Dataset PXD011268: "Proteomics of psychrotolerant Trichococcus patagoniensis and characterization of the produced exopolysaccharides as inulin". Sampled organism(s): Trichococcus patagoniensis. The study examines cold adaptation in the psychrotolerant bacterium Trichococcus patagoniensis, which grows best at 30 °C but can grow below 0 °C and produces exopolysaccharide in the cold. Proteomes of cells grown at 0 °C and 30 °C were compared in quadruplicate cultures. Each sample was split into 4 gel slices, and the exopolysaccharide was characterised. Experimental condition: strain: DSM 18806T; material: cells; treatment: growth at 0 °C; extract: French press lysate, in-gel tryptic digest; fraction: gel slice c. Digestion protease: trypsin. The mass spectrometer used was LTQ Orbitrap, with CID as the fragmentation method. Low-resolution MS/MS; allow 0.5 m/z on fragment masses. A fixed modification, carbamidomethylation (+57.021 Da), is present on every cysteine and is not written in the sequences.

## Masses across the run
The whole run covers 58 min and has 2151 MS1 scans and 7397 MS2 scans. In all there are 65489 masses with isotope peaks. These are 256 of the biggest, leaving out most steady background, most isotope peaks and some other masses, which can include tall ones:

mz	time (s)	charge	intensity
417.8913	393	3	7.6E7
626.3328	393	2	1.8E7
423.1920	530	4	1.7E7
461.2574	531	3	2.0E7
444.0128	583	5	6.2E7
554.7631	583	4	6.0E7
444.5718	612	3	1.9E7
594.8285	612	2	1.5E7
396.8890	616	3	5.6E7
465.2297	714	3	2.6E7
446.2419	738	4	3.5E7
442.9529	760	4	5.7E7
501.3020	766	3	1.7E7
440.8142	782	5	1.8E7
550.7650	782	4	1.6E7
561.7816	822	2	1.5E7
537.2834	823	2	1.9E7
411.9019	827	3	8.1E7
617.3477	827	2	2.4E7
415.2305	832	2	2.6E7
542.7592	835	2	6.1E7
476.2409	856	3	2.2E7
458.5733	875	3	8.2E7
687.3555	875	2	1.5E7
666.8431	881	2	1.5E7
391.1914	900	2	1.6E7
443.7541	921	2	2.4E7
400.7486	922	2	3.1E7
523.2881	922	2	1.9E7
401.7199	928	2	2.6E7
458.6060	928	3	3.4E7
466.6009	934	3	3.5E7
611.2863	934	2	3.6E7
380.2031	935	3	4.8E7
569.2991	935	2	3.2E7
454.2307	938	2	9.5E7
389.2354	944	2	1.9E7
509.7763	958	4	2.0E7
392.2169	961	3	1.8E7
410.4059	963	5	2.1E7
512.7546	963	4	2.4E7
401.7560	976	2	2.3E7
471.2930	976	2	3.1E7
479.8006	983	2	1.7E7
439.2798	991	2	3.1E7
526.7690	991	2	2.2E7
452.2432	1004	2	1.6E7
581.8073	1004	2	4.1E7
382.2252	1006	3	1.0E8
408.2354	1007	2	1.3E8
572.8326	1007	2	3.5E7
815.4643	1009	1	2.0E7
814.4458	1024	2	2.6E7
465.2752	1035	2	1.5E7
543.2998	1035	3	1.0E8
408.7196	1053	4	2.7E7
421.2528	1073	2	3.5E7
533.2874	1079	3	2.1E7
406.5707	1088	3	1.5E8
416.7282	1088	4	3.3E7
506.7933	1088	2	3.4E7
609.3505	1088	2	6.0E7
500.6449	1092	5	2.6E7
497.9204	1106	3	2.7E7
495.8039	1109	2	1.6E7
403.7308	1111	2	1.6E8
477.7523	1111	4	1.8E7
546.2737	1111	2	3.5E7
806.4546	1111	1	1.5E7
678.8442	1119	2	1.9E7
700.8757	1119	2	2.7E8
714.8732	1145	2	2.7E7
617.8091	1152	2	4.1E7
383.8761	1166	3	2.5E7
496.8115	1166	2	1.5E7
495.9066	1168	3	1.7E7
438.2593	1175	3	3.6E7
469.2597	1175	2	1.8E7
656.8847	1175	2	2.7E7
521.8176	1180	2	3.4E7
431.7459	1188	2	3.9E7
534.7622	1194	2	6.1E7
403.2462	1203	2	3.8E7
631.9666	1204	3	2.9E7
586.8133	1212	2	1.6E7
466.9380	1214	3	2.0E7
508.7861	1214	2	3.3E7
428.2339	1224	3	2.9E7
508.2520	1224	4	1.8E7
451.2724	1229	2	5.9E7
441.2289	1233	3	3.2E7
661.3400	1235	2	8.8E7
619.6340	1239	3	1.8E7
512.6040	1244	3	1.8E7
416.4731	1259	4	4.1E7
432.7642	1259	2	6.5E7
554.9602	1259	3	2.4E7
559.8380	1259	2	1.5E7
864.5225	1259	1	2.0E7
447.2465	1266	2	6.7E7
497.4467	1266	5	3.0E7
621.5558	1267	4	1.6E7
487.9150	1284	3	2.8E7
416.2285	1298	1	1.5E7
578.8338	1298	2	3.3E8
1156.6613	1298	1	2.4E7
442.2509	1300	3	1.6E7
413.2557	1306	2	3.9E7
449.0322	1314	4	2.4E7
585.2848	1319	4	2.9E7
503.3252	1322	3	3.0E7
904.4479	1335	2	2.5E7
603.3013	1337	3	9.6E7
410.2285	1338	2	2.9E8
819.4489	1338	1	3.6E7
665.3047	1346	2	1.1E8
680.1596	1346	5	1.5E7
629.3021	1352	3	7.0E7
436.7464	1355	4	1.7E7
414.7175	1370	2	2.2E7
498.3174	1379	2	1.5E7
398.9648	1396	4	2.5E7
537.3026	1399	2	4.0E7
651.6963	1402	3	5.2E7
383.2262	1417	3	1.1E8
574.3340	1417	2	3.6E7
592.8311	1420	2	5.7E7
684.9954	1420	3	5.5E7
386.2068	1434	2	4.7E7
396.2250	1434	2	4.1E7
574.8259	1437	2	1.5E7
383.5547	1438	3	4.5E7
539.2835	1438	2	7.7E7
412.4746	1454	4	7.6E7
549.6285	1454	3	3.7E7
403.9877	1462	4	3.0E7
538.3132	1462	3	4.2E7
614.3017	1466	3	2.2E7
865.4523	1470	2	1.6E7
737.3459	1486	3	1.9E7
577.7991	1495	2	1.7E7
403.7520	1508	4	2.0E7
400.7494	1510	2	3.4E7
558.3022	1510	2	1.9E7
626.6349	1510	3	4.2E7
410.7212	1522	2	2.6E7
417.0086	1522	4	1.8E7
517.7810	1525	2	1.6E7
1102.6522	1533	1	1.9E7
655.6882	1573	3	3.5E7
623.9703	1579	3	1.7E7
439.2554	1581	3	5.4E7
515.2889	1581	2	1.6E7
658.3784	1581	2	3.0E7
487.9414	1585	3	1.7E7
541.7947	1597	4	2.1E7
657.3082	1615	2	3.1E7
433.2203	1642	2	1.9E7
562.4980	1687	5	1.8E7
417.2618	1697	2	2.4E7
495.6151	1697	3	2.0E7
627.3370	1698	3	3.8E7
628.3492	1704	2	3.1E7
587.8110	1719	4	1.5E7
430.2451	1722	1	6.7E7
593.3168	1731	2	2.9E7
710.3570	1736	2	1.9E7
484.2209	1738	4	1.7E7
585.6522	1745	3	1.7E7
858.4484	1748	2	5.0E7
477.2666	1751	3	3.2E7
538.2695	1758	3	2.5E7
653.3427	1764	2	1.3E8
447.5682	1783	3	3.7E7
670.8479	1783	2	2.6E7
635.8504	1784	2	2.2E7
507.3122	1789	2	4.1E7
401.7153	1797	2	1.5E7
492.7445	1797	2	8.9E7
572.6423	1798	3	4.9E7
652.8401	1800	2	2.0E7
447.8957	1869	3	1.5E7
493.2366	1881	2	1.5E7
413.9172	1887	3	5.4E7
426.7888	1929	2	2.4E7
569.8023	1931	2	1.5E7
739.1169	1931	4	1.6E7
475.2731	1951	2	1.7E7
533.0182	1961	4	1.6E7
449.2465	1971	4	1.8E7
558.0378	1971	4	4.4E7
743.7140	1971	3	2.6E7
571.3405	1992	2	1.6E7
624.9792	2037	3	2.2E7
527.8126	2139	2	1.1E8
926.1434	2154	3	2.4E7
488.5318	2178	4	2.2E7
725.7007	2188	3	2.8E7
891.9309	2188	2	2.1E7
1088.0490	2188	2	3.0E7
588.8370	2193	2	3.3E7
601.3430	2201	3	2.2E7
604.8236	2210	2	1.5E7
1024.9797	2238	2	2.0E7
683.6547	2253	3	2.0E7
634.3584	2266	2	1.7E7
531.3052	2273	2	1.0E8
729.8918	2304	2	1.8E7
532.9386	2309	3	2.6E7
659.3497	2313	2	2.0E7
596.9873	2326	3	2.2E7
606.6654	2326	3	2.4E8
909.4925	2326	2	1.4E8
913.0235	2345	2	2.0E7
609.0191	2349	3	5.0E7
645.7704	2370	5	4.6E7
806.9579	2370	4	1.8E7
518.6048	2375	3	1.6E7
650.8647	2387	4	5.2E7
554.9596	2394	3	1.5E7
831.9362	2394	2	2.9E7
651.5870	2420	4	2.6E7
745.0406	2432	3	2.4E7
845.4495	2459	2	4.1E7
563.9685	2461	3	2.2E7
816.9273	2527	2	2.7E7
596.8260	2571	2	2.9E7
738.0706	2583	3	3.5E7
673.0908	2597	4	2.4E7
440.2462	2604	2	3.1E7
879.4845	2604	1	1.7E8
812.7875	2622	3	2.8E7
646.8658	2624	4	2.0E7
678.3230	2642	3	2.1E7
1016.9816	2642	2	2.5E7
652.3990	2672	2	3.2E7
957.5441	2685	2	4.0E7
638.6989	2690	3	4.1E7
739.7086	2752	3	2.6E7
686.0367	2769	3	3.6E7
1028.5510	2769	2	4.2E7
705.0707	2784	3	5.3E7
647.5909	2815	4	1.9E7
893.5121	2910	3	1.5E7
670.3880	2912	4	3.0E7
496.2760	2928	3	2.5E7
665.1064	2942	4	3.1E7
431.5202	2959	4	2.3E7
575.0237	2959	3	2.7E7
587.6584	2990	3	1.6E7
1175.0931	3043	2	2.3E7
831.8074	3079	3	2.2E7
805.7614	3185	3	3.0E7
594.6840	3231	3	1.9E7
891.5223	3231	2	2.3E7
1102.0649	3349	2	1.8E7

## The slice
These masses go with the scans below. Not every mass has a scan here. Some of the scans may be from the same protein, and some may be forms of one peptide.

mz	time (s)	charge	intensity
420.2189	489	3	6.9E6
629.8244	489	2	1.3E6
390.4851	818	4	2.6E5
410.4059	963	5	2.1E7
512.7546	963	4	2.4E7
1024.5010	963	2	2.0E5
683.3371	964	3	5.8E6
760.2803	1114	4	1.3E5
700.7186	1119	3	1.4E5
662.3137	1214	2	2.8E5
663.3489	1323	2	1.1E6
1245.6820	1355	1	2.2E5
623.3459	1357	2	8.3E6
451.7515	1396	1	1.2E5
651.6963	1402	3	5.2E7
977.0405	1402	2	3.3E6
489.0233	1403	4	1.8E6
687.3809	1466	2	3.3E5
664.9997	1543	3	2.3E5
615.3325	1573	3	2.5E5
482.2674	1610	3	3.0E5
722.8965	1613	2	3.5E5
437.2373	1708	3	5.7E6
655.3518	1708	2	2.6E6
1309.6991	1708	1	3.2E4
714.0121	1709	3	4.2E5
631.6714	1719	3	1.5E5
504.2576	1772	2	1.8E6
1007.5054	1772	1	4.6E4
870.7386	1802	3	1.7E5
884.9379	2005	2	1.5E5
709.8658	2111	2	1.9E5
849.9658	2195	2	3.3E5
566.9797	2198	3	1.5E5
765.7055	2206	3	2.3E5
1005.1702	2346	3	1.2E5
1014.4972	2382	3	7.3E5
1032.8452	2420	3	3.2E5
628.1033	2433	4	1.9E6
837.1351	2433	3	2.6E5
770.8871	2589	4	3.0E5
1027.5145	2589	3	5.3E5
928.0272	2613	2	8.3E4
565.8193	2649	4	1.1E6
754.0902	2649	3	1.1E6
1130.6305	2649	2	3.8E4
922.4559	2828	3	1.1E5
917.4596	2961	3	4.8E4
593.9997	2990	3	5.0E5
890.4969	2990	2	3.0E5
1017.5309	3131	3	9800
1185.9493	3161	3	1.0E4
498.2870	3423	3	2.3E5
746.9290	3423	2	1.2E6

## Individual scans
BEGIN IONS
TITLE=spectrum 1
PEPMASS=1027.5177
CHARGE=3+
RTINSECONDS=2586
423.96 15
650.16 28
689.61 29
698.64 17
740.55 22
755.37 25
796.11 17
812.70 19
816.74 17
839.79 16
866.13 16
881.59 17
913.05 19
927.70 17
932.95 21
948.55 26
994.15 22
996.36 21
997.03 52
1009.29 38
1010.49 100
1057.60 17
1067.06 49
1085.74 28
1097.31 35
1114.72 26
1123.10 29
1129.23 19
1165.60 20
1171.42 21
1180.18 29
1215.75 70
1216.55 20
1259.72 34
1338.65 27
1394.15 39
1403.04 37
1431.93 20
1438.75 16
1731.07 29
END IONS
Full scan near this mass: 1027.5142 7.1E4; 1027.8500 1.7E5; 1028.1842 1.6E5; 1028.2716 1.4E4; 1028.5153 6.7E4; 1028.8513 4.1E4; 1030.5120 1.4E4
Ion assignments: y(6) = 650.16 | y(17)-H2O(2+) = 866.13 | y(9) = 948.55 | b(20)(2+) = 1067.06 | b(21)-H2O(2+) = 1114.72 | b(23)(2+) = 1215.75 | b(24)(2+) = 1259.72 | b(26)(2+) = 1338.65 | b(27)-H2O(2+) = 1394.15 | b(27)(2+) = 1403.04 | b(13) = 1431.93
Matches:
  MIEEGVKGVEFIVANTDTQALNASSAETR - fairly high
Source protein: Cell division protein FtsZ (ftsZ, A0A2T5IR51)

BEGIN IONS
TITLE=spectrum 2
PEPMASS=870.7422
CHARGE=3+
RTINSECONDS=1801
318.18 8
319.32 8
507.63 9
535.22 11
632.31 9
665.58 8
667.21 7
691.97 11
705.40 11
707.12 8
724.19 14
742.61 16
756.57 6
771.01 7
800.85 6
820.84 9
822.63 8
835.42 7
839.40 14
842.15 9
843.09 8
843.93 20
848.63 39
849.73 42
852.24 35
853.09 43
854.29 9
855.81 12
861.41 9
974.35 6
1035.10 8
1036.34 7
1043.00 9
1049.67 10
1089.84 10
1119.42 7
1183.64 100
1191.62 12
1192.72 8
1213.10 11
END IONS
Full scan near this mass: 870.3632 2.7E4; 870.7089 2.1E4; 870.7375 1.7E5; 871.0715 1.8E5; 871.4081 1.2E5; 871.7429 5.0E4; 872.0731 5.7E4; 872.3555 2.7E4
Ion assignments: y(11)(2+) = 632.31 | b(15)(2+) = 855.81 | b(21)(2+) = 1183.64
Matches:
  NIIADTEM(ox)RSSISEFPADRSEPE - fairly high
Source protein: Flotillin-like protein FloA (floA, A0A2T5IAC3)

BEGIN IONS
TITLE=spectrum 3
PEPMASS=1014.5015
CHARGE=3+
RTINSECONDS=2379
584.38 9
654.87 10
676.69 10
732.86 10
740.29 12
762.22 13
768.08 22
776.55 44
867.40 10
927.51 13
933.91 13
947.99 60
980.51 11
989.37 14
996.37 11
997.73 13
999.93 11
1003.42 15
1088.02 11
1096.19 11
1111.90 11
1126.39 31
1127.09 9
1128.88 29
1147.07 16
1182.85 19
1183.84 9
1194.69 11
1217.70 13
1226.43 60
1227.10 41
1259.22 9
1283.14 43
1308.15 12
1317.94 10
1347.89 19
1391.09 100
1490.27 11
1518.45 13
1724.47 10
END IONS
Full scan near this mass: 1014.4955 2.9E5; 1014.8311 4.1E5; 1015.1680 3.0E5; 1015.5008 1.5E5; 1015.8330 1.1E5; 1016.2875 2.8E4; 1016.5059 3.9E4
Ion assignments: none made
Matches: no peptide assigned

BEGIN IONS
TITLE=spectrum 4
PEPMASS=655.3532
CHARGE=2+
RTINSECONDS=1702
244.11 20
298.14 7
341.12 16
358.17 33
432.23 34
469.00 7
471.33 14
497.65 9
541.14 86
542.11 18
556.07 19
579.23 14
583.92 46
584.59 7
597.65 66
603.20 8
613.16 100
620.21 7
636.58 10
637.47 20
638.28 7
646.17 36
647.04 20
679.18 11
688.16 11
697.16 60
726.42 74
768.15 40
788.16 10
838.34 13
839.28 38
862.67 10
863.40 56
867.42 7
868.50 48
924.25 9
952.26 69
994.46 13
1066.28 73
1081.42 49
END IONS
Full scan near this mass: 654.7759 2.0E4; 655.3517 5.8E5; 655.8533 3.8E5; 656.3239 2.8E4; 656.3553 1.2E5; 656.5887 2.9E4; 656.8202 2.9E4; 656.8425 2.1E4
Ion assignments: y(2) = 244.11 | b(3)-H2O = 298.14 | y(3)-NH3 = 341.12 | y(3) = 358.17 | y(8)(2+) = 432.23 | y(4) = 471.33 | y(9)(2+) = 497.65 | y(10)(2+) = 541.14 | a(5) = 556.07 | b(5) = 583.92 | y(11)(2+) = 597.65 | y(6) = 613.16 | prec-H2O(2+) = 646.17 | b(6)-H2O = 679.18 | b(6) = 697.16 | y(7) = 726.42 | b(7) = 768.15 | b(8) = 839.28 | y(8) = 863.40 | a(9) = 924.25 | b(9) = 952.26 | y(9) = 994.46 | b(10) = 1066.28 | y(10) = 1081.42
Matches:
  DISMHIAAINPK - high
Source protein: Elongation factor Ts (tsf, A0A2T5IK99)

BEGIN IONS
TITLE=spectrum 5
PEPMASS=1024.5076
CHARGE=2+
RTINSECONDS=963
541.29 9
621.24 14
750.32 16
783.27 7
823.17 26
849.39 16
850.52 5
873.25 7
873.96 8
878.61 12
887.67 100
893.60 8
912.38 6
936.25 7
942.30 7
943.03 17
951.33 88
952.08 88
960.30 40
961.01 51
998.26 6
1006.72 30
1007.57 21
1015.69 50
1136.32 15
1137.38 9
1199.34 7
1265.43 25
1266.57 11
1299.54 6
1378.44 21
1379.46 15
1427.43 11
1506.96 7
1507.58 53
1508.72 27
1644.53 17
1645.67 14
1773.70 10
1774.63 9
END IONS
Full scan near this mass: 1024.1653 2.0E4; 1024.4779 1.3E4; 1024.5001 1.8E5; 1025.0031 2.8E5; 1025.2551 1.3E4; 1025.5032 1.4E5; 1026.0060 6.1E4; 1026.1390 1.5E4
Ion assignments: y(4) = 541.29 | b(5) = 621.24 | b(6) = 750.32 | y(6) = 783.27 | b(7) = 849.39 | b(7) M+1 = 850.52 | b(15)(2+) = 887.67 | y(15)(2+) = 893.60 | y(7) = 912.38 | b(8) = 936.25 | y(16)(2+) = 943.03 | b(16)(2+) = 951.33 | prec-H2O(2+) = 1015.69 | b(10) = 1136.32 | b(10) M+1 = 1137.38 | y(10) = 1199.34 | b(11) = 1265.43 | b(11) M+1 = 1266.57 | b(12) = 1378.44 | b(12) M+1 = 1379.46 | y(12) = 1427.43 | b(13) = 1507.58 | b(13) M+1 = 1508.72 | b(14) = 1644.53 | b(14) M+1 = 1645.67 | b(15) = 1773.70 | b(15) M+1 = 1774.63
Matches:
  YVSRDEVSAEELEHEKK - high
Source protein: Elongation factor Ts (tsf, A0A2T5IK99)

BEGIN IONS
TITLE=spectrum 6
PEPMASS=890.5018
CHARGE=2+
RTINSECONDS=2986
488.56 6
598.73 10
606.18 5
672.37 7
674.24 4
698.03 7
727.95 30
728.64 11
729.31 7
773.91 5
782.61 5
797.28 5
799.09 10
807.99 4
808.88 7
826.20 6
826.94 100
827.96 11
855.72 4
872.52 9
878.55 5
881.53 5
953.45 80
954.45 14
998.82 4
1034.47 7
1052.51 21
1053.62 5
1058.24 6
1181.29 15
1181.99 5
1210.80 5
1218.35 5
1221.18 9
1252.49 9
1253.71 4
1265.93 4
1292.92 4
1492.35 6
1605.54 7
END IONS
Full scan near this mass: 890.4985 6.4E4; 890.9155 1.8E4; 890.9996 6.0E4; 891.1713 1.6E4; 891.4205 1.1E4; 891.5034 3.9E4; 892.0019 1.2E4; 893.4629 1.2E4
Ion assignments: y(6) = 672.37 | b(7) = 727.95 | a(8) = 799.09 | b(8) = 826.94 | b(8) M+1 = 827.96 | y(9) = 953.45 | y(9) M+1 = 954.45 | y(10)-H2O = 1034.47 | y(10) = 1052.51 | y(10) M+1 = 1053.62 | y(11) = 1181.29 | b(12) = 1221.18 | y(12) = 1252.49 | b(15) = 1492.35 | b(16) = 1605.54
Matches:
  VVEAEAEVPLALAEALR - high
Source protein: Flotillin-like protein FloA (floA, A0A2T5IAC3)

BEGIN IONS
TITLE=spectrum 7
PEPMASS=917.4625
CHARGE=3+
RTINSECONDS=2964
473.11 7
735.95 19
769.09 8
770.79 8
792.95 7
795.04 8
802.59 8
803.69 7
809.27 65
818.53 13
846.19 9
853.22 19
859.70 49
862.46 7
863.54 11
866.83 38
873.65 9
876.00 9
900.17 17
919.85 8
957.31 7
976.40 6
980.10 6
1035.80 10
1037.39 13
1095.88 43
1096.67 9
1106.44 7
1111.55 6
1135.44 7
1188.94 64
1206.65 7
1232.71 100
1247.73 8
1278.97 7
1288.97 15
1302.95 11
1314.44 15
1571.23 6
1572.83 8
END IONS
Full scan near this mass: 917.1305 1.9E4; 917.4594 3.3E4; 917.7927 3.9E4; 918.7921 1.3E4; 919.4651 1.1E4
Ion assignments: y(13)(2+) = 735.95 | y(14)(2+) = 809.27 | y(22)(3+) = 859.70 | y(15)(2+) = 866.83 | y(19)(2+) = 1095.88 | b(20)-H2O(2+) = 1135.44 | y(20)(2+) = 1188.94 | y(21)(2+) = 1232.71 | y(22)(2+) = 1288.97
Matches:
  TALSWDNQTDFRPLVEADEVIMAK selected as M+1 - fairly high
Source protein: Adenylosuccinate lyase (C8U37_11340, A0A2T5IIG7)

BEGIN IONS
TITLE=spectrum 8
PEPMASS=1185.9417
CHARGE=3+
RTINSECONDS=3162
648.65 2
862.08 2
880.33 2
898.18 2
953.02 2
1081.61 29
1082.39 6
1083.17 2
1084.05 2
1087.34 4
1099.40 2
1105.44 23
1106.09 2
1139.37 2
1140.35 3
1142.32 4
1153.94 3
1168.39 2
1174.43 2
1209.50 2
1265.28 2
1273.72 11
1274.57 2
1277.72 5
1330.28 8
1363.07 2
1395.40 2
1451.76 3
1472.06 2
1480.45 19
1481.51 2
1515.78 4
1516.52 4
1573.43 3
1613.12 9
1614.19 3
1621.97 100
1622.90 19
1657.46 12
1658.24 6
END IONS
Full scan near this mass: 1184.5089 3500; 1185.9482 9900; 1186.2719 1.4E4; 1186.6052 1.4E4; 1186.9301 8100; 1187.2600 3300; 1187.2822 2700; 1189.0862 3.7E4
Ion assignments: y(30)(3+) = 1081.61 | y(31)(3+) = 1105.44 | y(23)(2+) = 1273.72 | y(11) = 1277.72 | y(24)(2+) = 1330.28 | b(26)(2+) = 1363.07 | y(26)(2+) = 1451.76 | y(27)(2+) or b(28)(2+) = 1480.45 | y(28)(2+) = 1515.78 | y(29)(2+) = 1573.43 | y(30)-H2O(2+) or y(30)-NH3(2+) = 1613.12 | y(30)(2+) = 1621.97 | y(31)(2+) = 1657.46
Matches:
  NQAPDAGNEIQLTDAIESLNAIHPLVAYEYTGK - fairly high
Source protein: UTP--glucose-1-phosphate uridylyltransferase (C8U37_102144, A0A2T5IQD7)

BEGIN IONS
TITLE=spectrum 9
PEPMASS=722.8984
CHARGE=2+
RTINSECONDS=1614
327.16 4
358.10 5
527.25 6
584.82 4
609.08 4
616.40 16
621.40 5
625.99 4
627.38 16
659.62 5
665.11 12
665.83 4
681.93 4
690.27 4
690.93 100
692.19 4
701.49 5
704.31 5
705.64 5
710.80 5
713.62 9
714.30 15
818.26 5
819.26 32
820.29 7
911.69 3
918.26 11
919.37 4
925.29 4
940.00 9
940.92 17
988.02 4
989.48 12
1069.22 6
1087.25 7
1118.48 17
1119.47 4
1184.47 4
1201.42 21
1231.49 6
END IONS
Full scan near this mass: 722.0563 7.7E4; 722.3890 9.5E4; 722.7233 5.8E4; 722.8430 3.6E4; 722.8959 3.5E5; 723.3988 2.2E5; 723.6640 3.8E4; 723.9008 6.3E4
Ion assignments: b(3) = 327.16 | y(3) = 358.10 | b(6)-NH3 = 609.08 | y(11)(2+) = 616.40 | b(6) = 625.99 | y(12)(2+) = 665.83 | y(6) = 690.93 | prec-H2O(2+) = 713.62 | y(7) = 819.26 | y(7) M+1 = 820.29 | y(8) = 918.26 | y(8) M+1 = 919.37 | y(9) = 989.48 | b(10) = 1087.25 | y(10) = 1118.48 | y(10) M+1 = 1119.47 | b(11)-NH3 = 1184.47 | b(11) = 1201.42 | y(11) = 1231.49
Matches:
  NVLEAVKM(ox)SVNPK - high
Source protein: Flotillin-like protein FloA (floA, A0A2T5IAC3)

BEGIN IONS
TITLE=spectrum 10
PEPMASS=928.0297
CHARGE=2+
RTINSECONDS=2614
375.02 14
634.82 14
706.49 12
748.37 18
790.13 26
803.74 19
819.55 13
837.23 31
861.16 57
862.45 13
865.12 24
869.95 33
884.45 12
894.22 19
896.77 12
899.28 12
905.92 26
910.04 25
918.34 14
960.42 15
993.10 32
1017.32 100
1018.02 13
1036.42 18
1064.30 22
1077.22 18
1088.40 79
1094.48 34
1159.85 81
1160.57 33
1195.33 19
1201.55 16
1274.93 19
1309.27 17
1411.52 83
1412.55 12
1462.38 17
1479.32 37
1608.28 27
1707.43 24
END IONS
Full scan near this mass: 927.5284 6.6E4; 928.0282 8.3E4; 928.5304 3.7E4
Ion assignments: y(3) = 375.02 | y(7) = 790.13 | b(8) = 837.23 | y(8) = 861.16 | b(9) = 894.22 | prec-H2O(2+) = 918.34 | y(9) = 960.42 | y(10) = 1017.32 | a(11) = 1036.42 | b(11) = 1064.30 | y(11) = 1088.40 | b(12) = 1195.33 | y(12) = 1201.55 | y(14) = 1411.52 | y(14) M+1 = 1412.55
Matches:
  VIETPIIAGVAMNGIEVK selected as M+1 - high
Source protein: Flotillin-like protein FloA (floA, A0A2T5IAC3)

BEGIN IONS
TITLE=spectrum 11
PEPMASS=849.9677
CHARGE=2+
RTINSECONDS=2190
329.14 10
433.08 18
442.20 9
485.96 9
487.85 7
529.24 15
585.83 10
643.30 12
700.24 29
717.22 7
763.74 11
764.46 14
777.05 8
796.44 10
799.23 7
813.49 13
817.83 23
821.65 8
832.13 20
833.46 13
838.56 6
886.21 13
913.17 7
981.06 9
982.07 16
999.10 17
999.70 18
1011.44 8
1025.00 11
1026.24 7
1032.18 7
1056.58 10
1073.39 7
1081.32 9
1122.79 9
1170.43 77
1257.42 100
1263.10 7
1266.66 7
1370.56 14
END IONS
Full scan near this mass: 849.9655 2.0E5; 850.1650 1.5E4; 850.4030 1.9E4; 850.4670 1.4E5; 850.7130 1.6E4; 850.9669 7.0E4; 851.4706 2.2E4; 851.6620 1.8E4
Ion assignments: b(3) = 329.14 | y(4) = 433.08 | b(4) = 442.20 | b(5) = 529.24 | y(11)(2+) = 585.83 | y(6) = 643.30 | y(7) = 700.24 | y(8)-NH3 = 796.44 | y(15)(2+) = 799.23 | y(8) = 813.49 | b(8) = 886.21 | b(9) = 999.70 | b(10) = 1056.58 | y(10) = 1073.39 | y(11) = 1170.43 | y(12) = 1257.42 | b(12) = 1266.66 | y(13) = 1370.56
Matches:
  TNLISPM(ox)IIGPIGNSR - high
Source protein: D-aspartate ligase (C8U37_101106, A0A2T5IR18)

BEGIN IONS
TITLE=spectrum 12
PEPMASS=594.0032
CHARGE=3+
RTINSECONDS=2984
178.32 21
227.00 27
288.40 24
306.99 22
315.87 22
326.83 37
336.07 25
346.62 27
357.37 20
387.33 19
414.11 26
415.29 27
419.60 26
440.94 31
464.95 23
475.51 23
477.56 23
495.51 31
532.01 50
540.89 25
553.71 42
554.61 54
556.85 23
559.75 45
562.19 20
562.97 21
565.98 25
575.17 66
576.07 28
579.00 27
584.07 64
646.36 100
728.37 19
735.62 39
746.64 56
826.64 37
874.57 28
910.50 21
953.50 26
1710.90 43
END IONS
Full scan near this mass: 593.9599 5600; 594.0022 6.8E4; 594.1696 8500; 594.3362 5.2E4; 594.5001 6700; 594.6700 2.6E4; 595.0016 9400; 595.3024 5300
Ion assignments: y(2) = 288.40 | b(8)(2+) = 414.11 | y(9)(2+) = 477.56 | b(11)(2+) = 554.61 | b(7) = 728.37 | b(15)(2+) = 746.64 | y(9) = 953.50
Matches:
  VVEAEAEVPLALAEALR - fairly high
Source protein: Flotillin-like protein FloA (floA, A0A2T5IAC3)

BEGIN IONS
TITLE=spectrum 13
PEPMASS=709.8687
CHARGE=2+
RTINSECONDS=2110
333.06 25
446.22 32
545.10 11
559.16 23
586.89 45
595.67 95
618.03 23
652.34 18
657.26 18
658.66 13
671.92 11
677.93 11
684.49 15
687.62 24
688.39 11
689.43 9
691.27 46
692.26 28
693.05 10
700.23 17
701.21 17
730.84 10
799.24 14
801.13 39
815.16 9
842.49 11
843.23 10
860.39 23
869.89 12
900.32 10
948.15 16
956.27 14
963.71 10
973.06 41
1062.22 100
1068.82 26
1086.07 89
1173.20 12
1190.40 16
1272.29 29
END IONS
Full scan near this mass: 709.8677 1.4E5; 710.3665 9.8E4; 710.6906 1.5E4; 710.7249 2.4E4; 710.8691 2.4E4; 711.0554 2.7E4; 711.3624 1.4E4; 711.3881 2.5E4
Ion assignments: y(3) = 333.06 | y(4) = 446.22 | y(5) = 559.16 | y(10)(2+) = 595.67 | b(5) = 618.03 | y(11)(2+) = 652.34 | y(7) = 801.13 | b(7)-NH3 = 843.23 | y(8) = 948.15 | b(8)-NH3 = 956.27 | b(8) = 973.06 | y(9) = 1062.22 | b(9) = 1086.07 | y(10) = 1190.40 | b(11) = 1272.29
Matches:
  DLQNM(ox)LEIIGEK - high
Source protein: Adenylosuccinate lyase (C8U37_11340, A0A2T5IIG7)

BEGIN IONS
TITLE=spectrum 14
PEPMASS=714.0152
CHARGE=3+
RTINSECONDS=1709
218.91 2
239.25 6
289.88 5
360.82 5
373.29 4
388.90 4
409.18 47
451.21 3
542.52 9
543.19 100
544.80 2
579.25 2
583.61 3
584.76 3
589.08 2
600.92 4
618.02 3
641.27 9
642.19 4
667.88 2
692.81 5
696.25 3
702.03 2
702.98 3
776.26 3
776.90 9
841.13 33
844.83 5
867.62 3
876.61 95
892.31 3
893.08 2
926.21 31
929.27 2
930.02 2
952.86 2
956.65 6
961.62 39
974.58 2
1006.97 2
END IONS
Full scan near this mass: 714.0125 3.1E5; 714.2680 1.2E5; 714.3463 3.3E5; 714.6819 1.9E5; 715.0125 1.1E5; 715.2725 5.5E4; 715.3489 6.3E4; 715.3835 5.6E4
Ion assignments: y(9)(2+) = 583.61 | y(14)(3+) = 584.76 | y(16)(3+) = 641.27 | y(11)-H2O(2+) = 702.98 | y(13)(2+) = 841.13 | y(14)(2+) = 876.61 | y(15)(2+) = 926.21 | y(16)(2+) = 961.62 | b(17)-H2O(2+) = 974.58
Matches:
  AFAVAEEQEM(ox)IAEVQRM(ox)R - fairly high
Source protein: Flotillin-like protein FloA (floA, A0A2T5IAC3)

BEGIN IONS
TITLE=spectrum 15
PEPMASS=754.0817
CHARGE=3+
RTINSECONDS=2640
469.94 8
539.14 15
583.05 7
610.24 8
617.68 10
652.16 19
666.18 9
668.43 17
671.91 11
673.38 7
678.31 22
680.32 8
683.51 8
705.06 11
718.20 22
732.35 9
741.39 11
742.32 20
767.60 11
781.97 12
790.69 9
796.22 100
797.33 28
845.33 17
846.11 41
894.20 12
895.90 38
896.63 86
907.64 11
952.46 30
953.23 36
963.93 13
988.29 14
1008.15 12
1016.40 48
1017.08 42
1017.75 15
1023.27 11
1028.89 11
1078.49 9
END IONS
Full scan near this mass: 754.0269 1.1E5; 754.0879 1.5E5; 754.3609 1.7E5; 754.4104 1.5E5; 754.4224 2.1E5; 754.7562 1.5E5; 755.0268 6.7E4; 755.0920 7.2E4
Ion assignments: b(12)-H2O(2+) = 583.05 | y(11)(2+) = 668.43 | y(19)(3+) = 678.31 | b(14)-H2O(2+) = 705.06 | y(12)(2+) = 718.20 | y(13)(2+) = 767.60 | y(14)(2+) = 796.22 | y(15)(2+) = 845.33 | y(16)(2+) = 895.90 | y(17)(2+) = 952.46 | y(18)(2+) = 988.29 | y(19)(2+) = 1016.40 | y(9) = 1078.49
Matches:
  DLGALTVGVVTRPFTFEGPKR - fairly high
Source protein: Cell division protein FtsZ (ftsZ, A0A2T5IR51)

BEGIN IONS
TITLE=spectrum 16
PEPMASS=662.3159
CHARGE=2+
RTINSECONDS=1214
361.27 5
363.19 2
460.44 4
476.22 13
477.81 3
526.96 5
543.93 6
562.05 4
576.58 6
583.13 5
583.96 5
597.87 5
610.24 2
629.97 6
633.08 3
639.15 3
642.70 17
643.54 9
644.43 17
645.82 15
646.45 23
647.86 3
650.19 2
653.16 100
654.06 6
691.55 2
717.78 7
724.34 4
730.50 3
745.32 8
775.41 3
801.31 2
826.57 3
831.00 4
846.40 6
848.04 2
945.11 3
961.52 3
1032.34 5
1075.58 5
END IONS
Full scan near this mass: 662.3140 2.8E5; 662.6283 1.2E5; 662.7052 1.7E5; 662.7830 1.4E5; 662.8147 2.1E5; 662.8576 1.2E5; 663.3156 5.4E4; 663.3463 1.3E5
Ion assignments: y(3) = 361.27 | b(3) = 363.19 | y(4) = 476.22 | b(5)-NH3 = 562.05 | y(6) = 646.45 | prec-H2O(2+) = 653.16 | y(7) = 745.32 | y(8) = 846.40 | y(9) = 961.52 | y(10) = 1032.34
Matches:
  QYADTVGLDGER - high
Source protein: Cytoskeletal protein RodZ (C8U37_10735, A0A2T5ILH3)

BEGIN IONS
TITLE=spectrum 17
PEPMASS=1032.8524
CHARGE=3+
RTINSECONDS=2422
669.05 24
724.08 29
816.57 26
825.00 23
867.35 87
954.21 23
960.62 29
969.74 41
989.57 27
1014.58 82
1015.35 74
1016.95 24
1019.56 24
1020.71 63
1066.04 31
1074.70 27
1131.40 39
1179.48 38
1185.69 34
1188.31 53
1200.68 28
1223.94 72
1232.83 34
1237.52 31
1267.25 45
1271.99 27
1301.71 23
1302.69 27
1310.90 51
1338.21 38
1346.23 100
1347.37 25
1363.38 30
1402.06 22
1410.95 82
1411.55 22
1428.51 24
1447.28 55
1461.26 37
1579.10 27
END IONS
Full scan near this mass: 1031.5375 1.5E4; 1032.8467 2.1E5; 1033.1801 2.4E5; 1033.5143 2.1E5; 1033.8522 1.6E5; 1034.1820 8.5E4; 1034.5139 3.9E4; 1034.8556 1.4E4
Against scan 1, this peptide measures about 16.00 Da heavier. Shifted by that mass, divided by the ion's charge: scan 1's b(20)(2+) to 1074.70, b(23)(2+) to 1223.94, b(24)(2+) to 1267.25, b(27)(2+) to 1410.95.
Ion assignments: y(16)(2+) = 825.00 | b(16)(2+) = 867.35 | y(10) = 1019.56 | b(20)-H2O(2+) = 1066.04 | b(20)(2+) = 1074.70 | b(21)(2+) = 1131.40 | b(22)(2+) = 1188.31 | b(23)(2+) = 1223.94 | b(24)(2+) = 1267.25 | b(25)(2+) = 1310.90 | y(13) = 1363.38 | b(27)-H2O(2+) = 1402.06 | b(27)(2+) = 1410.95 | b(28)(2+) = 1461.26
Matches:
  M(ox)IEEGVKGVEFIVANTDTQALNASSAETR - high
Source protein: Cell division protein FtsZ (ftsZ, A0A2T5IR51)

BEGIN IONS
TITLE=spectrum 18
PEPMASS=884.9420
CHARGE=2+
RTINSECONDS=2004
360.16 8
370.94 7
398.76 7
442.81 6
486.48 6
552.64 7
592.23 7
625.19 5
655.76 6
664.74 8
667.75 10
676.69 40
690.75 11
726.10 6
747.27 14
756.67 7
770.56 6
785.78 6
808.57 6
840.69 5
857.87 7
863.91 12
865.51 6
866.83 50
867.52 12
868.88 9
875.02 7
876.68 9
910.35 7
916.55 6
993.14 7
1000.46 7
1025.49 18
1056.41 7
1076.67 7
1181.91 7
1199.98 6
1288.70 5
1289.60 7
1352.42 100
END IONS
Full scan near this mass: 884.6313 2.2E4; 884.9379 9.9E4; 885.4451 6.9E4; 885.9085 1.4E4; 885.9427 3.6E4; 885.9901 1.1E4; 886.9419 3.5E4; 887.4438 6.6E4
Ion assignments: y(12)-H2O(2+) = 667.75 | y(12)(2+) = 676.69 | b(7)-H2O = 726.10 | y(7) = 747.27 | prec-NH3(2+) = 876.68 | y(8) = 910.35 | y(9) = 1025.49 | b(12) = 1289.60 | y(12) = 1352.42
Matches:
  ESSLPTEDYPVAAYVK - fairly high
Source protein: Glycine/D-amino acid oxidase-like deaminating enzyme (C8U37_1164, A0A2T5IFT7)

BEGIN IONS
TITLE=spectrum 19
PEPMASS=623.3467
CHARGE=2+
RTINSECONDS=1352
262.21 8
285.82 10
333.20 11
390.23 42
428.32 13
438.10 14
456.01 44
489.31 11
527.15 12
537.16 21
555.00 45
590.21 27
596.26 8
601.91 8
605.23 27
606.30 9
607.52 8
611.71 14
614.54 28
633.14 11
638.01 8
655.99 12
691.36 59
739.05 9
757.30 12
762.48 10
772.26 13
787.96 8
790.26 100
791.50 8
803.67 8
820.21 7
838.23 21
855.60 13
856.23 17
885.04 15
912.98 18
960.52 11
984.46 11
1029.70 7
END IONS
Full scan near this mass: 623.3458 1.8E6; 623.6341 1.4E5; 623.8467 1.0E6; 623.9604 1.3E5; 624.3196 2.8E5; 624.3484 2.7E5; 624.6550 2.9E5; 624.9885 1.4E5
Ion assignments: b(3) = 285.82 | y(3) = 333.20 | y(4) = 390.23 | b(5)-H2O = 438.10 | b(5) = 456.01 | y(5) = 489.31 | b(6)-H2O = 537.16 | b(6) = 555.00 | y(6) = 590.21 | prec-H2O(2+) = 614.54 | b(7)-H2O = 638.01 | y(7) = 691.36 | b(8) = 757.30 | y(8)-H2O = 772.26 | y(8) = 790.26 | b(9)-H2O = 838.23 | b(9) = 856.23 | y(10) = 960.52
Matches:
  VGEGIVTTVGSAR - high
Source protein: Flotillin-like protein FloA (floA, A0A2T5IAC3)

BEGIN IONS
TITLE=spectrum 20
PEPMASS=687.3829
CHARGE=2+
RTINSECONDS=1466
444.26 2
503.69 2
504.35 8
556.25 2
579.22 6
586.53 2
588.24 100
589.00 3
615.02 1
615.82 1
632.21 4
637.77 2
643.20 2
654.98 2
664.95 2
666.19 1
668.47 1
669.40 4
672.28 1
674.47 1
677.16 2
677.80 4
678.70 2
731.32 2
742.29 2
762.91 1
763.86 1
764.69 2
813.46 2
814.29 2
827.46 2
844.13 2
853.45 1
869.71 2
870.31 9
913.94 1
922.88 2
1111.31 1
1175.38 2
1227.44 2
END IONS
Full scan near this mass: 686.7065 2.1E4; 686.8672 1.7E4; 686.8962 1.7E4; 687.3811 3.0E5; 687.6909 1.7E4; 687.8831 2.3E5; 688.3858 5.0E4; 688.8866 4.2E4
Ion assignments: y(4) = 504.35 | y(10)-H2O(2+) = 579.22 | y(10)(2+) = 588.24 | y(5) = 632.21 | y(7)-NH3 = 827.46 | b(8) = 870.31 | y(10) = 1175.38
Matches:
  VVPSM(ox)IVQPM(ox)IK - high
Source protein: Flotillin-like protein FloA (floA, A0A2T5IAC3)

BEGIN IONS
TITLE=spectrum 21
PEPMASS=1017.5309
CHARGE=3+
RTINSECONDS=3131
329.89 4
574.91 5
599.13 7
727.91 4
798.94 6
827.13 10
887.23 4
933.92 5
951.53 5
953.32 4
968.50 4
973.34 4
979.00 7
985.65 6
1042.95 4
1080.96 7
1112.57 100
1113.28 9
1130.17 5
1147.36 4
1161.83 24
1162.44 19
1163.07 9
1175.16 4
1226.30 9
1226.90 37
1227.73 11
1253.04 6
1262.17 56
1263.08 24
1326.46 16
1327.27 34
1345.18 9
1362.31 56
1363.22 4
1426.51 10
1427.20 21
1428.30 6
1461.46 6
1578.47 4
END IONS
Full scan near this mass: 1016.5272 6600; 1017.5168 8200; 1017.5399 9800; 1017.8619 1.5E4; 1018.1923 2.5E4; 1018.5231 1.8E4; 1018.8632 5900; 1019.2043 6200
Ion assignments: b(6) = 599.13 | b(8) = 827.13 | y(26)(3+) = 951.53 | b(21)(2+) = 1080.96 | y(20)(2+) = 1112.57 | y(21)(2+) = 1161.83 | y(22)(2+) = 1226.90 | y(23)(2+) = 1262.17 | y(24)(2+) = 1326.46 | y(25)(2+) = 1362.31 | y(26)(2+) = 1427.20
Matches:
  VVEAEAEVPLALAEALRNGNLGVM(ox)DYYK - fairly high
Source protein: Flotillin-like protein FloA (floA, A0A2T5IAC3)

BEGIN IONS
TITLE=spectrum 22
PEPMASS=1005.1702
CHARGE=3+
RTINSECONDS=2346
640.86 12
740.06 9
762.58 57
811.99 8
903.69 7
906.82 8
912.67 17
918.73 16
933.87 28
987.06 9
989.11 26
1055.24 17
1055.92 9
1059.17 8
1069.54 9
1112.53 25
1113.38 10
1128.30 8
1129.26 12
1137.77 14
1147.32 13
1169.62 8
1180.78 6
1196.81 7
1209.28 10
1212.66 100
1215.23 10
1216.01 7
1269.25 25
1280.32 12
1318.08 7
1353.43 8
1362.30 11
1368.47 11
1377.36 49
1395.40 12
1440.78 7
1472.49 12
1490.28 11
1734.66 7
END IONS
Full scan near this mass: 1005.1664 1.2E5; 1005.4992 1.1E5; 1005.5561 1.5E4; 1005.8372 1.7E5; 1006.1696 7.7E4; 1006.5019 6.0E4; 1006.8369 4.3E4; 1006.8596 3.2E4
Ion assignments: y(12)(2+) = 640.86 | y(7) = 740.06 | y(14)(2+) = 762.58 | y(15)(2+) = 811.99 | b(16)-H2O(2+) = 906.82 | y(17)(2+) = 933.87 | y(19)(2+) = 1055.24 | y(20)(2+) = 1112.53 | b(20)-H2O(2+) = 1128.30 | b(10)-H2O = 1129.26 | b(20)(2+) = 1137.77 | b(10) = 1147.32 | b(21)(2+) = 1180.78 | y(22)(2+) = 1212.66 | y(23)(2+) = 1269.25 | y(12) = 1280.32 | b(24)(2+) = 1362.30 | y(25)-NH3(2+) or y(25)-H2O(2+) = 1368.47 | y(25)(2+) = 1377.36 | y(13) = 1395.40 | b(13)-H2O = 1472.49
Matches:
  FLSEISLNDQPFVKDPDQTVSQYAGSK - high
Source protein: Elongation factor Ts (tsf, A0A2T5IK99)

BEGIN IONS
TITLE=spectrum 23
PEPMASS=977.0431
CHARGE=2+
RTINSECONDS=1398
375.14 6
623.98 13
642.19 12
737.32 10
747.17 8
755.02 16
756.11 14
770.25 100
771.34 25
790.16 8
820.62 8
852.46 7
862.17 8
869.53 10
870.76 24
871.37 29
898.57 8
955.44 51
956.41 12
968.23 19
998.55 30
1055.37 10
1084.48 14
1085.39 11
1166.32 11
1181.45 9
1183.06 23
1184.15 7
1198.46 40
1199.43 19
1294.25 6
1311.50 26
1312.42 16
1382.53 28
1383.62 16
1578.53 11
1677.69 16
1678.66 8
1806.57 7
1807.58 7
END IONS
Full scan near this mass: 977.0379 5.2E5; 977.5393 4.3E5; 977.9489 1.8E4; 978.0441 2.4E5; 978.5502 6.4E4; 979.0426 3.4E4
Ion assignments: y(3) = 375.14 | b(6)-H2O = 623.98 | b(6) = 642.19 | b(7)-H2O = 737.32 | b(7) = 755.02 | y(7) = 770.25 | y(7) M+1 = 771.34 | b(15)(2+) = 790.16 | y(15)(2+) = 820.62 | b(8)-NH3 = 852.46 | b(8) = 869.53 | y(16)(2+) = 871.37 | y(8) = 898.57 | y(9) = 955.44 | y(9) M+1 = 956.41 | b(9) = 998.55 | b(10) = 1055.37 | y(10) = 1084.48 | y(10) M+1 = 1085.39 | b(11)-NH3 = 1166.32 | y(11)-NH3 = 1181.45 | y(11) = 1198.46 | y(11) M+1 = 1199.43 | y(12) = 1311.50 | y(12) M+1 = 1312.42 | y(13) = 1382.53 | y(13) M+1 = 1383.62 | b(15) = 1578.53 | b(16) = 1677.69 | b(16) M+1 = 1678.66 | b(17) = 1806.57 | b(17) M+1 = 1807.58
Matches:
  VLTEQALNEGKPANIVEK - high
Source protein: Elongation factor Ts (tsf, A0A2T5IK99)

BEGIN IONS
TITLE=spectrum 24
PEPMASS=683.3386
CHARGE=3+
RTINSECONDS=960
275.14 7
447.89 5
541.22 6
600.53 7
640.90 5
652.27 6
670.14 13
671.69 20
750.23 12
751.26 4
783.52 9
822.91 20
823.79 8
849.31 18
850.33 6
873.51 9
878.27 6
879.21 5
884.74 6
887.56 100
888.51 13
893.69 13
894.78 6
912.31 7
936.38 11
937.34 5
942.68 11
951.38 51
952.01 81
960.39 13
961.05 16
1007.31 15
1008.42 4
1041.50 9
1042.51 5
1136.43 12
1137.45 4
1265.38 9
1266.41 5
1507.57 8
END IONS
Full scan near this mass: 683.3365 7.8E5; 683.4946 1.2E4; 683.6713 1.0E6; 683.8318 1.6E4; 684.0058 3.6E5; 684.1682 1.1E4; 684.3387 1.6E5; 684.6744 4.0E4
Same neutral mass as scan 5, in a different charge state and at about the same time. The peaks in common include scan 5's b(11), b(13), b(15)(2+), b(16)(2+), y(4), y(6), y(7) and y(15)(2+).
Ion assignments: y(2) = 275.14 | y(4) = 541.22 | y(10)(2+) = 600.53 | y(11)-H2O(2+) = 640.90 | y(5)-H2O = 652.27 | y(5) = 670.14 | b(6) = 750.23 | b(6) M+1 = 751.26 | y(6) = 783.52 | b(14)(2+) = 822.91 | b(7) = 849.31 | b(7) M+1 = 850.33 | b(15)-H2O(2+) = 878.27 | b(15)(2+) = 887.56 | y(15)(2+) = 893.69 | y(7) = 912.31 | b(8) = 936.38 | b(8) M+1 = 937.34 | y(16)(2+) or b(16)-H2O(2+) = 942.68 | b(16)(2+) = 951.38 | b(9) = 1007.31 | b(9) M+1 = 1008.42 | y(8) = 1041.50 | y(8) M+1 = 1042.51 | b(10) = 1136.43 | b(10) M+1 = 1137.45 | b(11) = 1265.38 | b(11) M+1 = 1266.41 | b(13) = 1507.57
Matches:
  YVSRDEVSAEELEHEKK - high
Source protein: Elongation factor Ts (tsf, A0A2T5IK99)

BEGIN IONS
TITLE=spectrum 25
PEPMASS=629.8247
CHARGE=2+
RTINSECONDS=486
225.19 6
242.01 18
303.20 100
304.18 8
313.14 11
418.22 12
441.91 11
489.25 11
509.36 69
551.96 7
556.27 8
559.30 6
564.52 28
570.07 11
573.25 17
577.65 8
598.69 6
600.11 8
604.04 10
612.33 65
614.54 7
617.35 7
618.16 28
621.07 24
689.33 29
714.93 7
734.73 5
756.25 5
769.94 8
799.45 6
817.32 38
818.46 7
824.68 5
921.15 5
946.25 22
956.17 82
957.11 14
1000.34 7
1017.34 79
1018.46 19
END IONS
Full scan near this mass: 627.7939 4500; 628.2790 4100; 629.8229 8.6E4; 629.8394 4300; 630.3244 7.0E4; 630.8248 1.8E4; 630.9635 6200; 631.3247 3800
Ion assignments: b(2)-NH3 = 225.19 | b(2) = 242.01 | y(2) = 303.20 | b(3) = 313.14 | y(3) = 418.22 | b(4) = 441.91 | y(4) = 489.25 | y(9)(2+) = 509.36 | b(5)-H2O = 551.96 | b(5) = 570.07 | y(10)(2+) = 573.25 | y(5)-H2O = 600.11 | y(5) = 618.16 | y(6) = 689.33 | y(7)-H2O = 799.45 | y(7) = 817.32 | y(7) M+1 = 818.46 | y(8) = 946.25 | b(9) = 956.17 | b(9) M+1 = 957.11 | y(9)-NH3 = 1000.34 | y(9) = 1017.34 | y(9) M+1 = 1018.46
Matches:
  LQAEQAEADKR - high
Source protein: Flotillin-like protein FloA (floA, A0A2T5IAC3)

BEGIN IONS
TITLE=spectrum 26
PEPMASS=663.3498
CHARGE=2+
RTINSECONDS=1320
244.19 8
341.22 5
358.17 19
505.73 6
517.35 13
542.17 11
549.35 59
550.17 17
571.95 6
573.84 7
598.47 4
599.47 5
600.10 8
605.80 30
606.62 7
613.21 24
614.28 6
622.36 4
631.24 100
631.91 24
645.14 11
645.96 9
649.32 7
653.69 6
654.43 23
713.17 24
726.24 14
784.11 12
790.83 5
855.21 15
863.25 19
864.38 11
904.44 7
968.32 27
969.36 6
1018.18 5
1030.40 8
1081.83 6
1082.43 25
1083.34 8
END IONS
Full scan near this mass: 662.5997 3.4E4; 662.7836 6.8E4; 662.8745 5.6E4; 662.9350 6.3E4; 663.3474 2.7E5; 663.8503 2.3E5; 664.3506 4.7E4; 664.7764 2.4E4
Against scan 4, the neutral mass is about 15.99 Da heavier. Shared peaks include that scan's y(2), y(3), y(6), y(7) and y(8). Moved by the same mass: that scan's b(5) to 600.10, b(6) to 713.17, b(7) to 784.11, b(8) to 855.21, b(9) to 968.32.
Ion assignments: y(2) = 244.19 | y(3) = 358.17 | y(9)(2+) = 505.73 | y(5) = 542.17 | y(10)(2+) = 549.35 | a(5) = 571.95 | b(5) = 600.10 | y(11)(2+) = 605.80 | y(6) = 613.21 | y(6) M+1 = 614.28 | prec-H2O(2+) = 654.43 | b(6) = 713.17 | y(7) = 726.24 | b(7) = 784.11 | b(8) = 855.21 | y(8) = 863.25 | y(8) M+1 = 864.38 | b(9) = 968.32 | b(9) M+1 = 969.36 | b(10) = 1082.43 | b(10) M+1 = 1083.34
Matches:
  DISM(ox)HIAAINPK - high
Source protein: Elongation factor Ts (tsf, A0A2T5IK99)

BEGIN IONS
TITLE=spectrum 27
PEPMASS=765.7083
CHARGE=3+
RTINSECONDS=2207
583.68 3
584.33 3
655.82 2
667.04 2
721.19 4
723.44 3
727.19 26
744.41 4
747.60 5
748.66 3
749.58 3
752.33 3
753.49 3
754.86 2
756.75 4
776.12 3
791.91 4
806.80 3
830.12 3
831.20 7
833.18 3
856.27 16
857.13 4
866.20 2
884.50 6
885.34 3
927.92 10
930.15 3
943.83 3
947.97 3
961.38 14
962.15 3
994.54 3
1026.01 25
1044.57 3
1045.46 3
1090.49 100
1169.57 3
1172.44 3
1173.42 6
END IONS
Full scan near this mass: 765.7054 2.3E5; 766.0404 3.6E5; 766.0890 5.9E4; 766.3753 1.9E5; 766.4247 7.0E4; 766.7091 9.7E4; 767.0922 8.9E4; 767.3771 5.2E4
Ion assignments: y(5) = 584.33 | b(12)-NH3(2+) or b(18)(3+) = 727.19 | b(13)(2+) = 791.91 | b(14)(2+) or y(14)-H2O(2+) = 856.27 | b(16)(2+) or b(8)-H2O = 961.38 | b(17)(2+) = 1026.01 | b(18)(2+) = 1090.49
Matches:
  TVNNHKWVTEMELEPIEEP - fairly high
Source protein: Uncharacterized protein DUF1541 (C8U37_1347, A0A2T5I7S6)

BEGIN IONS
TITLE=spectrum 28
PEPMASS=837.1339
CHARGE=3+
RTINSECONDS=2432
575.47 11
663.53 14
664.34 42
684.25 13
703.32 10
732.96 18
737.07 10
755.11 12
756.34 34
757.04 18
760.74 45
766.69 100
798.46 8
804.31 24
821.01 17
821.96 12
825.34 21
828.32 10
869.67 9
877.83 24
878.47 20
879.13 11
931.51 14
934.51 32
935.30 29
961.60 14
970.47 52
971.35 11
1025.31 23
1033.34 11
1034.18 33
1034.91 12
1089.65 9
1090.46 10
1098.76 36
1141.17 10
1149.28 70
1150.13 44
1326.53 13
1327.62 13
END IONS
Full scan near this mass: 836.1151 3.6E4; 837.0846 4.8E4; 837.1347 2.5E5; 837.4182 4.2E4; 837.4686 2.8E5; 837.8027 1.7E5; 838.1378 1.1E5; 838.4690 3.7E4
Compared with scan 23, the neutral mass is about 556.31 Da heavier. Moved by the same mass, divided by the ion's charge: that scan's y(3) to 931.51 (y(8) here), y(15)(2+) to 1098.76 (y(20)(2+) here), y(16)(2+) to 1149.28 (y(21)(2+) here).
Ion assignments: y(5) = 575.47 | y(12)(2+) = 664.34 | y(6) = 703.32 | y(20)(3+) = 732.96 | y(14)(2+) = 756.34 | y(21)(3+) = 766.69 | y(22)(3+) = 804.31 | y(15)(2+) = 821.01 | y(16)(2+) = 877.83 | y(8) = 931.51 | y(17)(2+) = 934.51 | y(18)(2+) = 970.47 | y(19)(2+) = 1034.18 | y(20)(2+) = 1098.76 | y(21)(2+) = 1149.28
Matches:
  VLTEQALNEGKPANIVEKMIVGR - high
Source protein: Elongation factor Ts (tsf, A0A2T5IK99)

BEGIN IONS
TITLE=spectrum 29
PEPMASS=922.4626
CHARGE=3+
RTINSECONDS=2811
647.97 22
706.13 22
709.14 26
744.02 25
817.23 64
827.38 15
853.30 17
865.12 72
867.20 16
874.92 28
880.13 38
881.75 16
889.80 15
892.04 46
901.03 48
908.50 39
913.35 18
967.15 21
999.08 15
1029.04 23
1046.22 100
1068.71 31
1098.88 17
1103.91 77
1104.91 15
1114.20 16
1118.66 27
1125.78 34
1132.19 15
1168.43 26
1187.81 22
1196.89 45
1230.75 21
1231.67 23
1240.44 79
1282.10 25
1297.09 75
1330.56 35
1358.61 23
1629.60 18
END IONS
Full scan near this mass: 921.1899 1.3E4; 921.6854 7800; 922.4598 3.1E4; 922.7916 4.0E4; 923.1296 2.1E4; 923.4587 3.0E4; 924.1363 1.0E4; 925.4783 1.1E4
Ion assignments: y(6) = 706.13 | b(12)-H2O(2+) = 709.14 | y(13)(2+) = 744.02 | y(14)(2+) = 817.23 | y(21)(3+) = 827.38 | y(22)(3+) = 865.12 | y(15)(2+) = 874.92 | y(8) = 892.04 | y(18)(2+) = 1046.22 | y(19)(2+) = 1103.91 | b(10)-H2O = 1114.20 | b(10) = 1132.19 | y(20)(2+) = 1196.89 | y(21)(2+) = 1240.44 | y(22)(2+) = 1297.09 | y(12) = 1330.56
Matches:
  TALSWDNQTDFRPLVEADEVIM(ox)AK - fairly high
Source protein: Adenylosuccinate lyase (C8U37_11340, A0A2T5IIG7)

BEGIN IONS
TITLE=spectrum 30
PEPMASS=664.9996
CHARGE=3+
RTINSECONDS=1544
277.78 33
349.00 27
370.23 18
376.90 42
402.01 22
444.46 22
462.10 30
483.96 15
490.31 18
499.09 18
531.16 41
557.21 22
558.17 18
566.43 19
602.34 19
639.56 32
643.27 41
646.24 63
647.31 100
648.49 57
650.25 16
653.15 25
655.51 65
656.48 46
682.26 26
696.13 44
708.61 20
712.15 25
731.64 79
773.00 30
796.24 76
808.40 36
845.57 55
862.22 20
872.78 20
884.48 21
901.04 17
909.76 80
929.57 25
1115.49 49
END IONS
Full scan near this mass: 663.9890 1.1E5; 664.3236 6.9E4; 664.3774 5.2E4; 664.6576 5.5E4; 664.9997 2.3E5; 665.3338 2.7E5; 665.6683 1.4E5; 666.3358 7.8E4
Ion assignments: y(3) = 402.01 | y(4) = 531.16 | b(10)-H2O(2+) = 557.21 | b(10)(2+) = 566.43 | y(5) = 602.34 | b(11)(2+) = 639.56 | b(12)(2+) = 696.13 | b(13)(2+) = 731.64 | b(14)(2+) = 796.24 | y(7) = 862.22 | b(16)-H2O(2+) = 901.04 | b(16)(2+) = 909.76
Matches:
  RAFAVAEEQEM(ox)IAEVQR - fairly high
Source protein: Flotillin-like protein FloA (floA, A0A2T5IAC3)

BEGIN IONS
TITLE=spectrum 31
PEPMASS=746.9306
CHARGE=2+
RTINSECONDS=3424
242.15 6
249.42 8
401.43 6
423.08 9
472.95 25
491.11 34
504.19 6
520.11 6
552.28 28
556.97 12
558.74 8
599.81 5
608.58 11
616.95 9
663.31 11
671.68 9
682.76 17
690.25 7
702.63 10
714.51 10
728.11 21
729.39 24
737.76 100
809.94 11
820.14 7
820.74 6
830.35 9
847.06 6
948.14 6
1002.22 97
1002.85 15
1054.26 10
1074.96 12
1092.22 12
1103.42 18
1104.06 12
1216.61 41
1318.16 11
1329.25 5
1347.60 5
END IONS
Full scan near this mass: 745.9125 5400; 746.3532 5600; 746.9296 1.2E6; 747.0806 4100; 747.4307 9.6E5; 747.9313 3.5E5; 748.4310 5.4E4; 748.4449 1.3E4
Ion assignments: y(3) = 401.43 | b(4) = 491.11 | y(9)(2+) = 552.28 | y(10)-H2O(2+) = 599.81 | y(5) = 663.31 | prec-H2O(2+) = 737.76 | b(7) = 830.35 | y(8) = 1002.22 | b(9) = 1092.22 | y(9) = 1103.42 | y(10) = 1216.61
Matches:
  YLLTPEIFDILR - fairly high
Source protein: UTP--glucose-1-phosphate uridylyltransferase (C8U37_102144, A0A2T5IQD7)

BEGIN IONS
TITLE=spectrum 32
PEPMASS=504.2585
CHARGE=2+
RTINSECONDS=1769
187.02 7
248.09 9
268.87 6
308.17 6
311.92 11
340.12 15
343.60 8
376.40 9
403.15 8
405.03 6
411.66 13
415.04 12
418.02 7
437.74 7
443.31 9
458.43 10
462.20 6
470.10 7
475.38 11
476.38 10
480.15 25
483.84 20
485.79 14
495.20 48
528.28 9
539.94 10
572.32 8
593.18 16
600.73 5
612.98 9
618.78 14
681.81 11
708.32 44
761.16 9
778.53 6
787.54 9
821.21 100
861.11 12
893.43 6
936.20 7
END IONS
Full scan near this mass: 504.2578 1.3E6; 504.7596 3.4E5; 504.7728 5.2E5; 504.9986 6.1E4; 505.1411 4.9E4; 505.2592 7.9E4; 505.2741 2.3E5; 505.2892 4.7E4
Ion assignments: b(2) = 187.02 | y(3)-H2O = 405.03 | b(4) = 415.04 | y(4)-H2O = 462.20 | y(4) = 480.15 | prec-H2O(2+) = 495.20 | b(5) = 528.28 | y(5) = 593.18 | y(6) = 708.32 | y(7) = 821.21 | b(8) = 861.11 | y(8) = 936.20
Matches:
  ADIDLGFEK - high
Source protein: Flotillin-like protein FloA (floA, A0A2T5IAC3)

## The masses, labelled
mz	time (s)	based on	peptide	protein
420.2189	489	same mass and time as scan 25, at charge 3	LQAEQAEADKR	floA
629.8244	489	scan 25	LQAEQAEADKR	floA
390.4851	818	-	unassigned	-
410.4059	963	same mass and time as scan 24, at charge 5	YVSRDEVSAEELEHEKK	tsf
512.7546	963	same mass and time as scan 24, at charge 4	YVSRDEVSAEELEHEKK	tsf
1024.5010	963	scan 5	YVSRDEVSAEELEHEKK	tsf
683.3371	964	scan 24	YVSRDEVSAEELEHEKK	tsf
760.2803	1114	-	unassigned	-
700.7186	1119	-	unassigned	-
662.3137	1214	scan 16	QYADTVGLDGER	Cytoskeletal protein RodZ (A0A2T5ILH3)
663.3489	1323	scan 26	DISM(ox)HIAAINPK	tsf
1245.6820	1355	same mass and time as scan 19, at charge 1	VGEGIVTTVGSAR	floA
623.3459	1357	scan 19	VGEGIVTTVGSAR	floA
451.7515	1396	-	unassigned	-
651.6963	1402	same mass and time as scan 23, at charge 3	VLTEQALNEGKPANIVEK	tsf
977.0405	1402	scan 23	VLTEQALNEGKPANIVEK	tsf
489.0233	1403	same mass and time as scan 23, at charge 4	VLTEQALNEGKPANIVEK	tsf
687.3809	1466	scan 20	VVPSM(ox)IVQPM(ox)IK	floA
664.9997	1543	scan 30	RAFAVAEEQEM(ox)IAEVQR	floA
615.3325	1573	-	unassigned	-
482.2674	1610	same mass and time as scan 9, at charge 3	NVLEAVKM(ox)SVNPK	floA
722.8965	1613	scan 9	NVLEAVKM(ox)SVNPK	floA
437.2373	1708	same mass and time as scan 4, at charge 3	DISMHIAAINPK	tsf
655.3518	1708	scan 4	DISMHIAAINPK	tsf
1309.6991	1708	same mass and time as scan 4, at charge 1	DISMHIAAINPK	tsf
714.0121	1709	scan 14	AFAVAEEQEM(ox)IAEVQRM(ox)R	floA
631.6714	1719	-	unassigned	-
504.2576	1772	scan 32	ADIDLGFEK	floA
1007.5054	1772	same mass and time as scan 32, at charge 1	ADIDLGFEK	floA
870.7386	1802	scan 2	NIIADTEM(ox)RSSISEFPADRSEPE	floA
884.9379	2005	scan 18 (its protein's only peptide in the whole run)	ESSLPTEDYPVAAYVK	Glycine/D-amino acid oxidase-like deaminating enzyme (A0A2T5IFT7) (rests on one peptide)
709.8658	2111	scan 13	DLQNM(ox)LEIIGEK	Adenylosuccinate lyase (A0A2T5IIG7)
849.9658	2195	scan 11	TNLISPM(ox)IIGPIGNSR	D-aspartate ligase (A0A2T5IR18)
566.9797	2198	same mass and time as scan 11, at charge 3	TNLISPM(ox)IIGPIGNSR	D-aspartate ligase (A0A2T5IR18)
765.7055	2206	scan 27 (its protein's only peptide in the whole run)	TVNNHKWVTEMELEPIEEP	Uncharacterized protein DUF1541 (A0A2T5I7S6) (rests on one peptide)
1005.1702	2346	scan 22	FLSEISLNDQPFVKDPDQTVSQYAGSK	tsf
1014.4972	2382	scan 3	unassigned	-
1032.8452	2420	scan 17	M(ox)IEEGVKGVEFIVANTDTQALNASSAETR	ftsZ
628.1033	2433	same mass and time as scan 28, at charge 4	VLTEQALNEGKPANIVEKMIVGR	tsf
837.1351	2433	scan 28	VLTEQALNEGKPANIVEKMIVGR	tsf
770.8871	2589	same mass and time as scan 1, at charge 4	MIEEGVKGVEFIVANTDTQALNASSAETR	ftsZ
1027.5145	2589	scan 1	MIEEGVKGVEFIVANTDTQALNASSAETR	ftsZ
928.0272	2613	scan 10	VIETPIIAGVAMNGIEVK selected as M+1	floA
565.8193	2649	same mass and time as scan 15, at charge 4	DLGALTVGVVTRPFTFEGPKR	ftsZ
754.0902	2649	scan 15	DLGALTVGVVTRPFTFEGPKR	ftsZ
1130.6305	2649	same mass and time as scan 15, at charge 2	DLGALTVGVVTRPFTFEGPKR	ftsZ
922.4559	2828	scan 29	TALSWDNQTDFRPLVEADEVIM(ox)AK	Adenylosuccinate lyase (A0A2T5IIG7)
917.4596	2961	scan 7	TALSWDNQTDFRPLVEADEVIMAK selected as M+1	Adenylosuccinate lyase (A0A2T5IIG7)
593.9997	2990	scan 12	VVEAEAEVPLALAEALR	floA
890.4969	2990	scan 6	VVEAEAEVPLALAEALR	floA
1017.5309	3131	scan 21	VVEAEAEVPLALAEALRNGNLGVM(ox)DYYK	floA
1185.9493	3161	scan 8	NQAPDAGNEIQLTDAIESLNAIHPLVAYEYTGK	UTP--glucose-1-phosphate uridylyltransferase (A0A2T5IQD7)
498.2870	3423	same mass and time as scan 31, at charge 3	YLLTPEIFDILR	UTP--glucose-1-phosphate uridylyltransferase (A0A2T5IQD7)
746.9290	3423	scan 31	YLLTPEIFDILR	UTP--glucose-1-phosphate uridylyltransferase (A0A2T5IQD7)

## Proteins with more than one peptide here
- Scans 1, 15 and 17: 2 peptides of Cell division protein FtsZ (ftsZ, A0A2T5IR51). These scans cover residues 31-59 and 124-144 of its 429 residues.
- Scans 2, 6, 9, 10, 12, 14, 19, 20, 21, 25, 30 and 32: 11 peptides of Flotillin-like protein FloA (floA, A0A2T5IAC3). These scans cover residues 54-65, 101-109, 119-149, 176-188, 235-245, 255-273, 276-303 and 306-328 of its 328 residues.
- Scans 4, 5, 22, 23, 24, 26 and 28: 5 peptides of Elongation factor Ts (tsf, A0A2T5IK99). These scans cover residues 179-230 and 234-260 of its 293 residues.
- Scans 7, 13 and 29: 2 peptides of Adenylosuccinate lyase (C8U37_11340, A0A2T5IIG7). These scans cover residues 116-127 and 379-402 of its 432 residues.
- Scans 8 and 31: 2 peptides of UTP--glucose-1-phosphate uridylyltransferase (C8U37_102144, A0A2T5IQD7). These scans cover residues 207-251 of its 294 residues.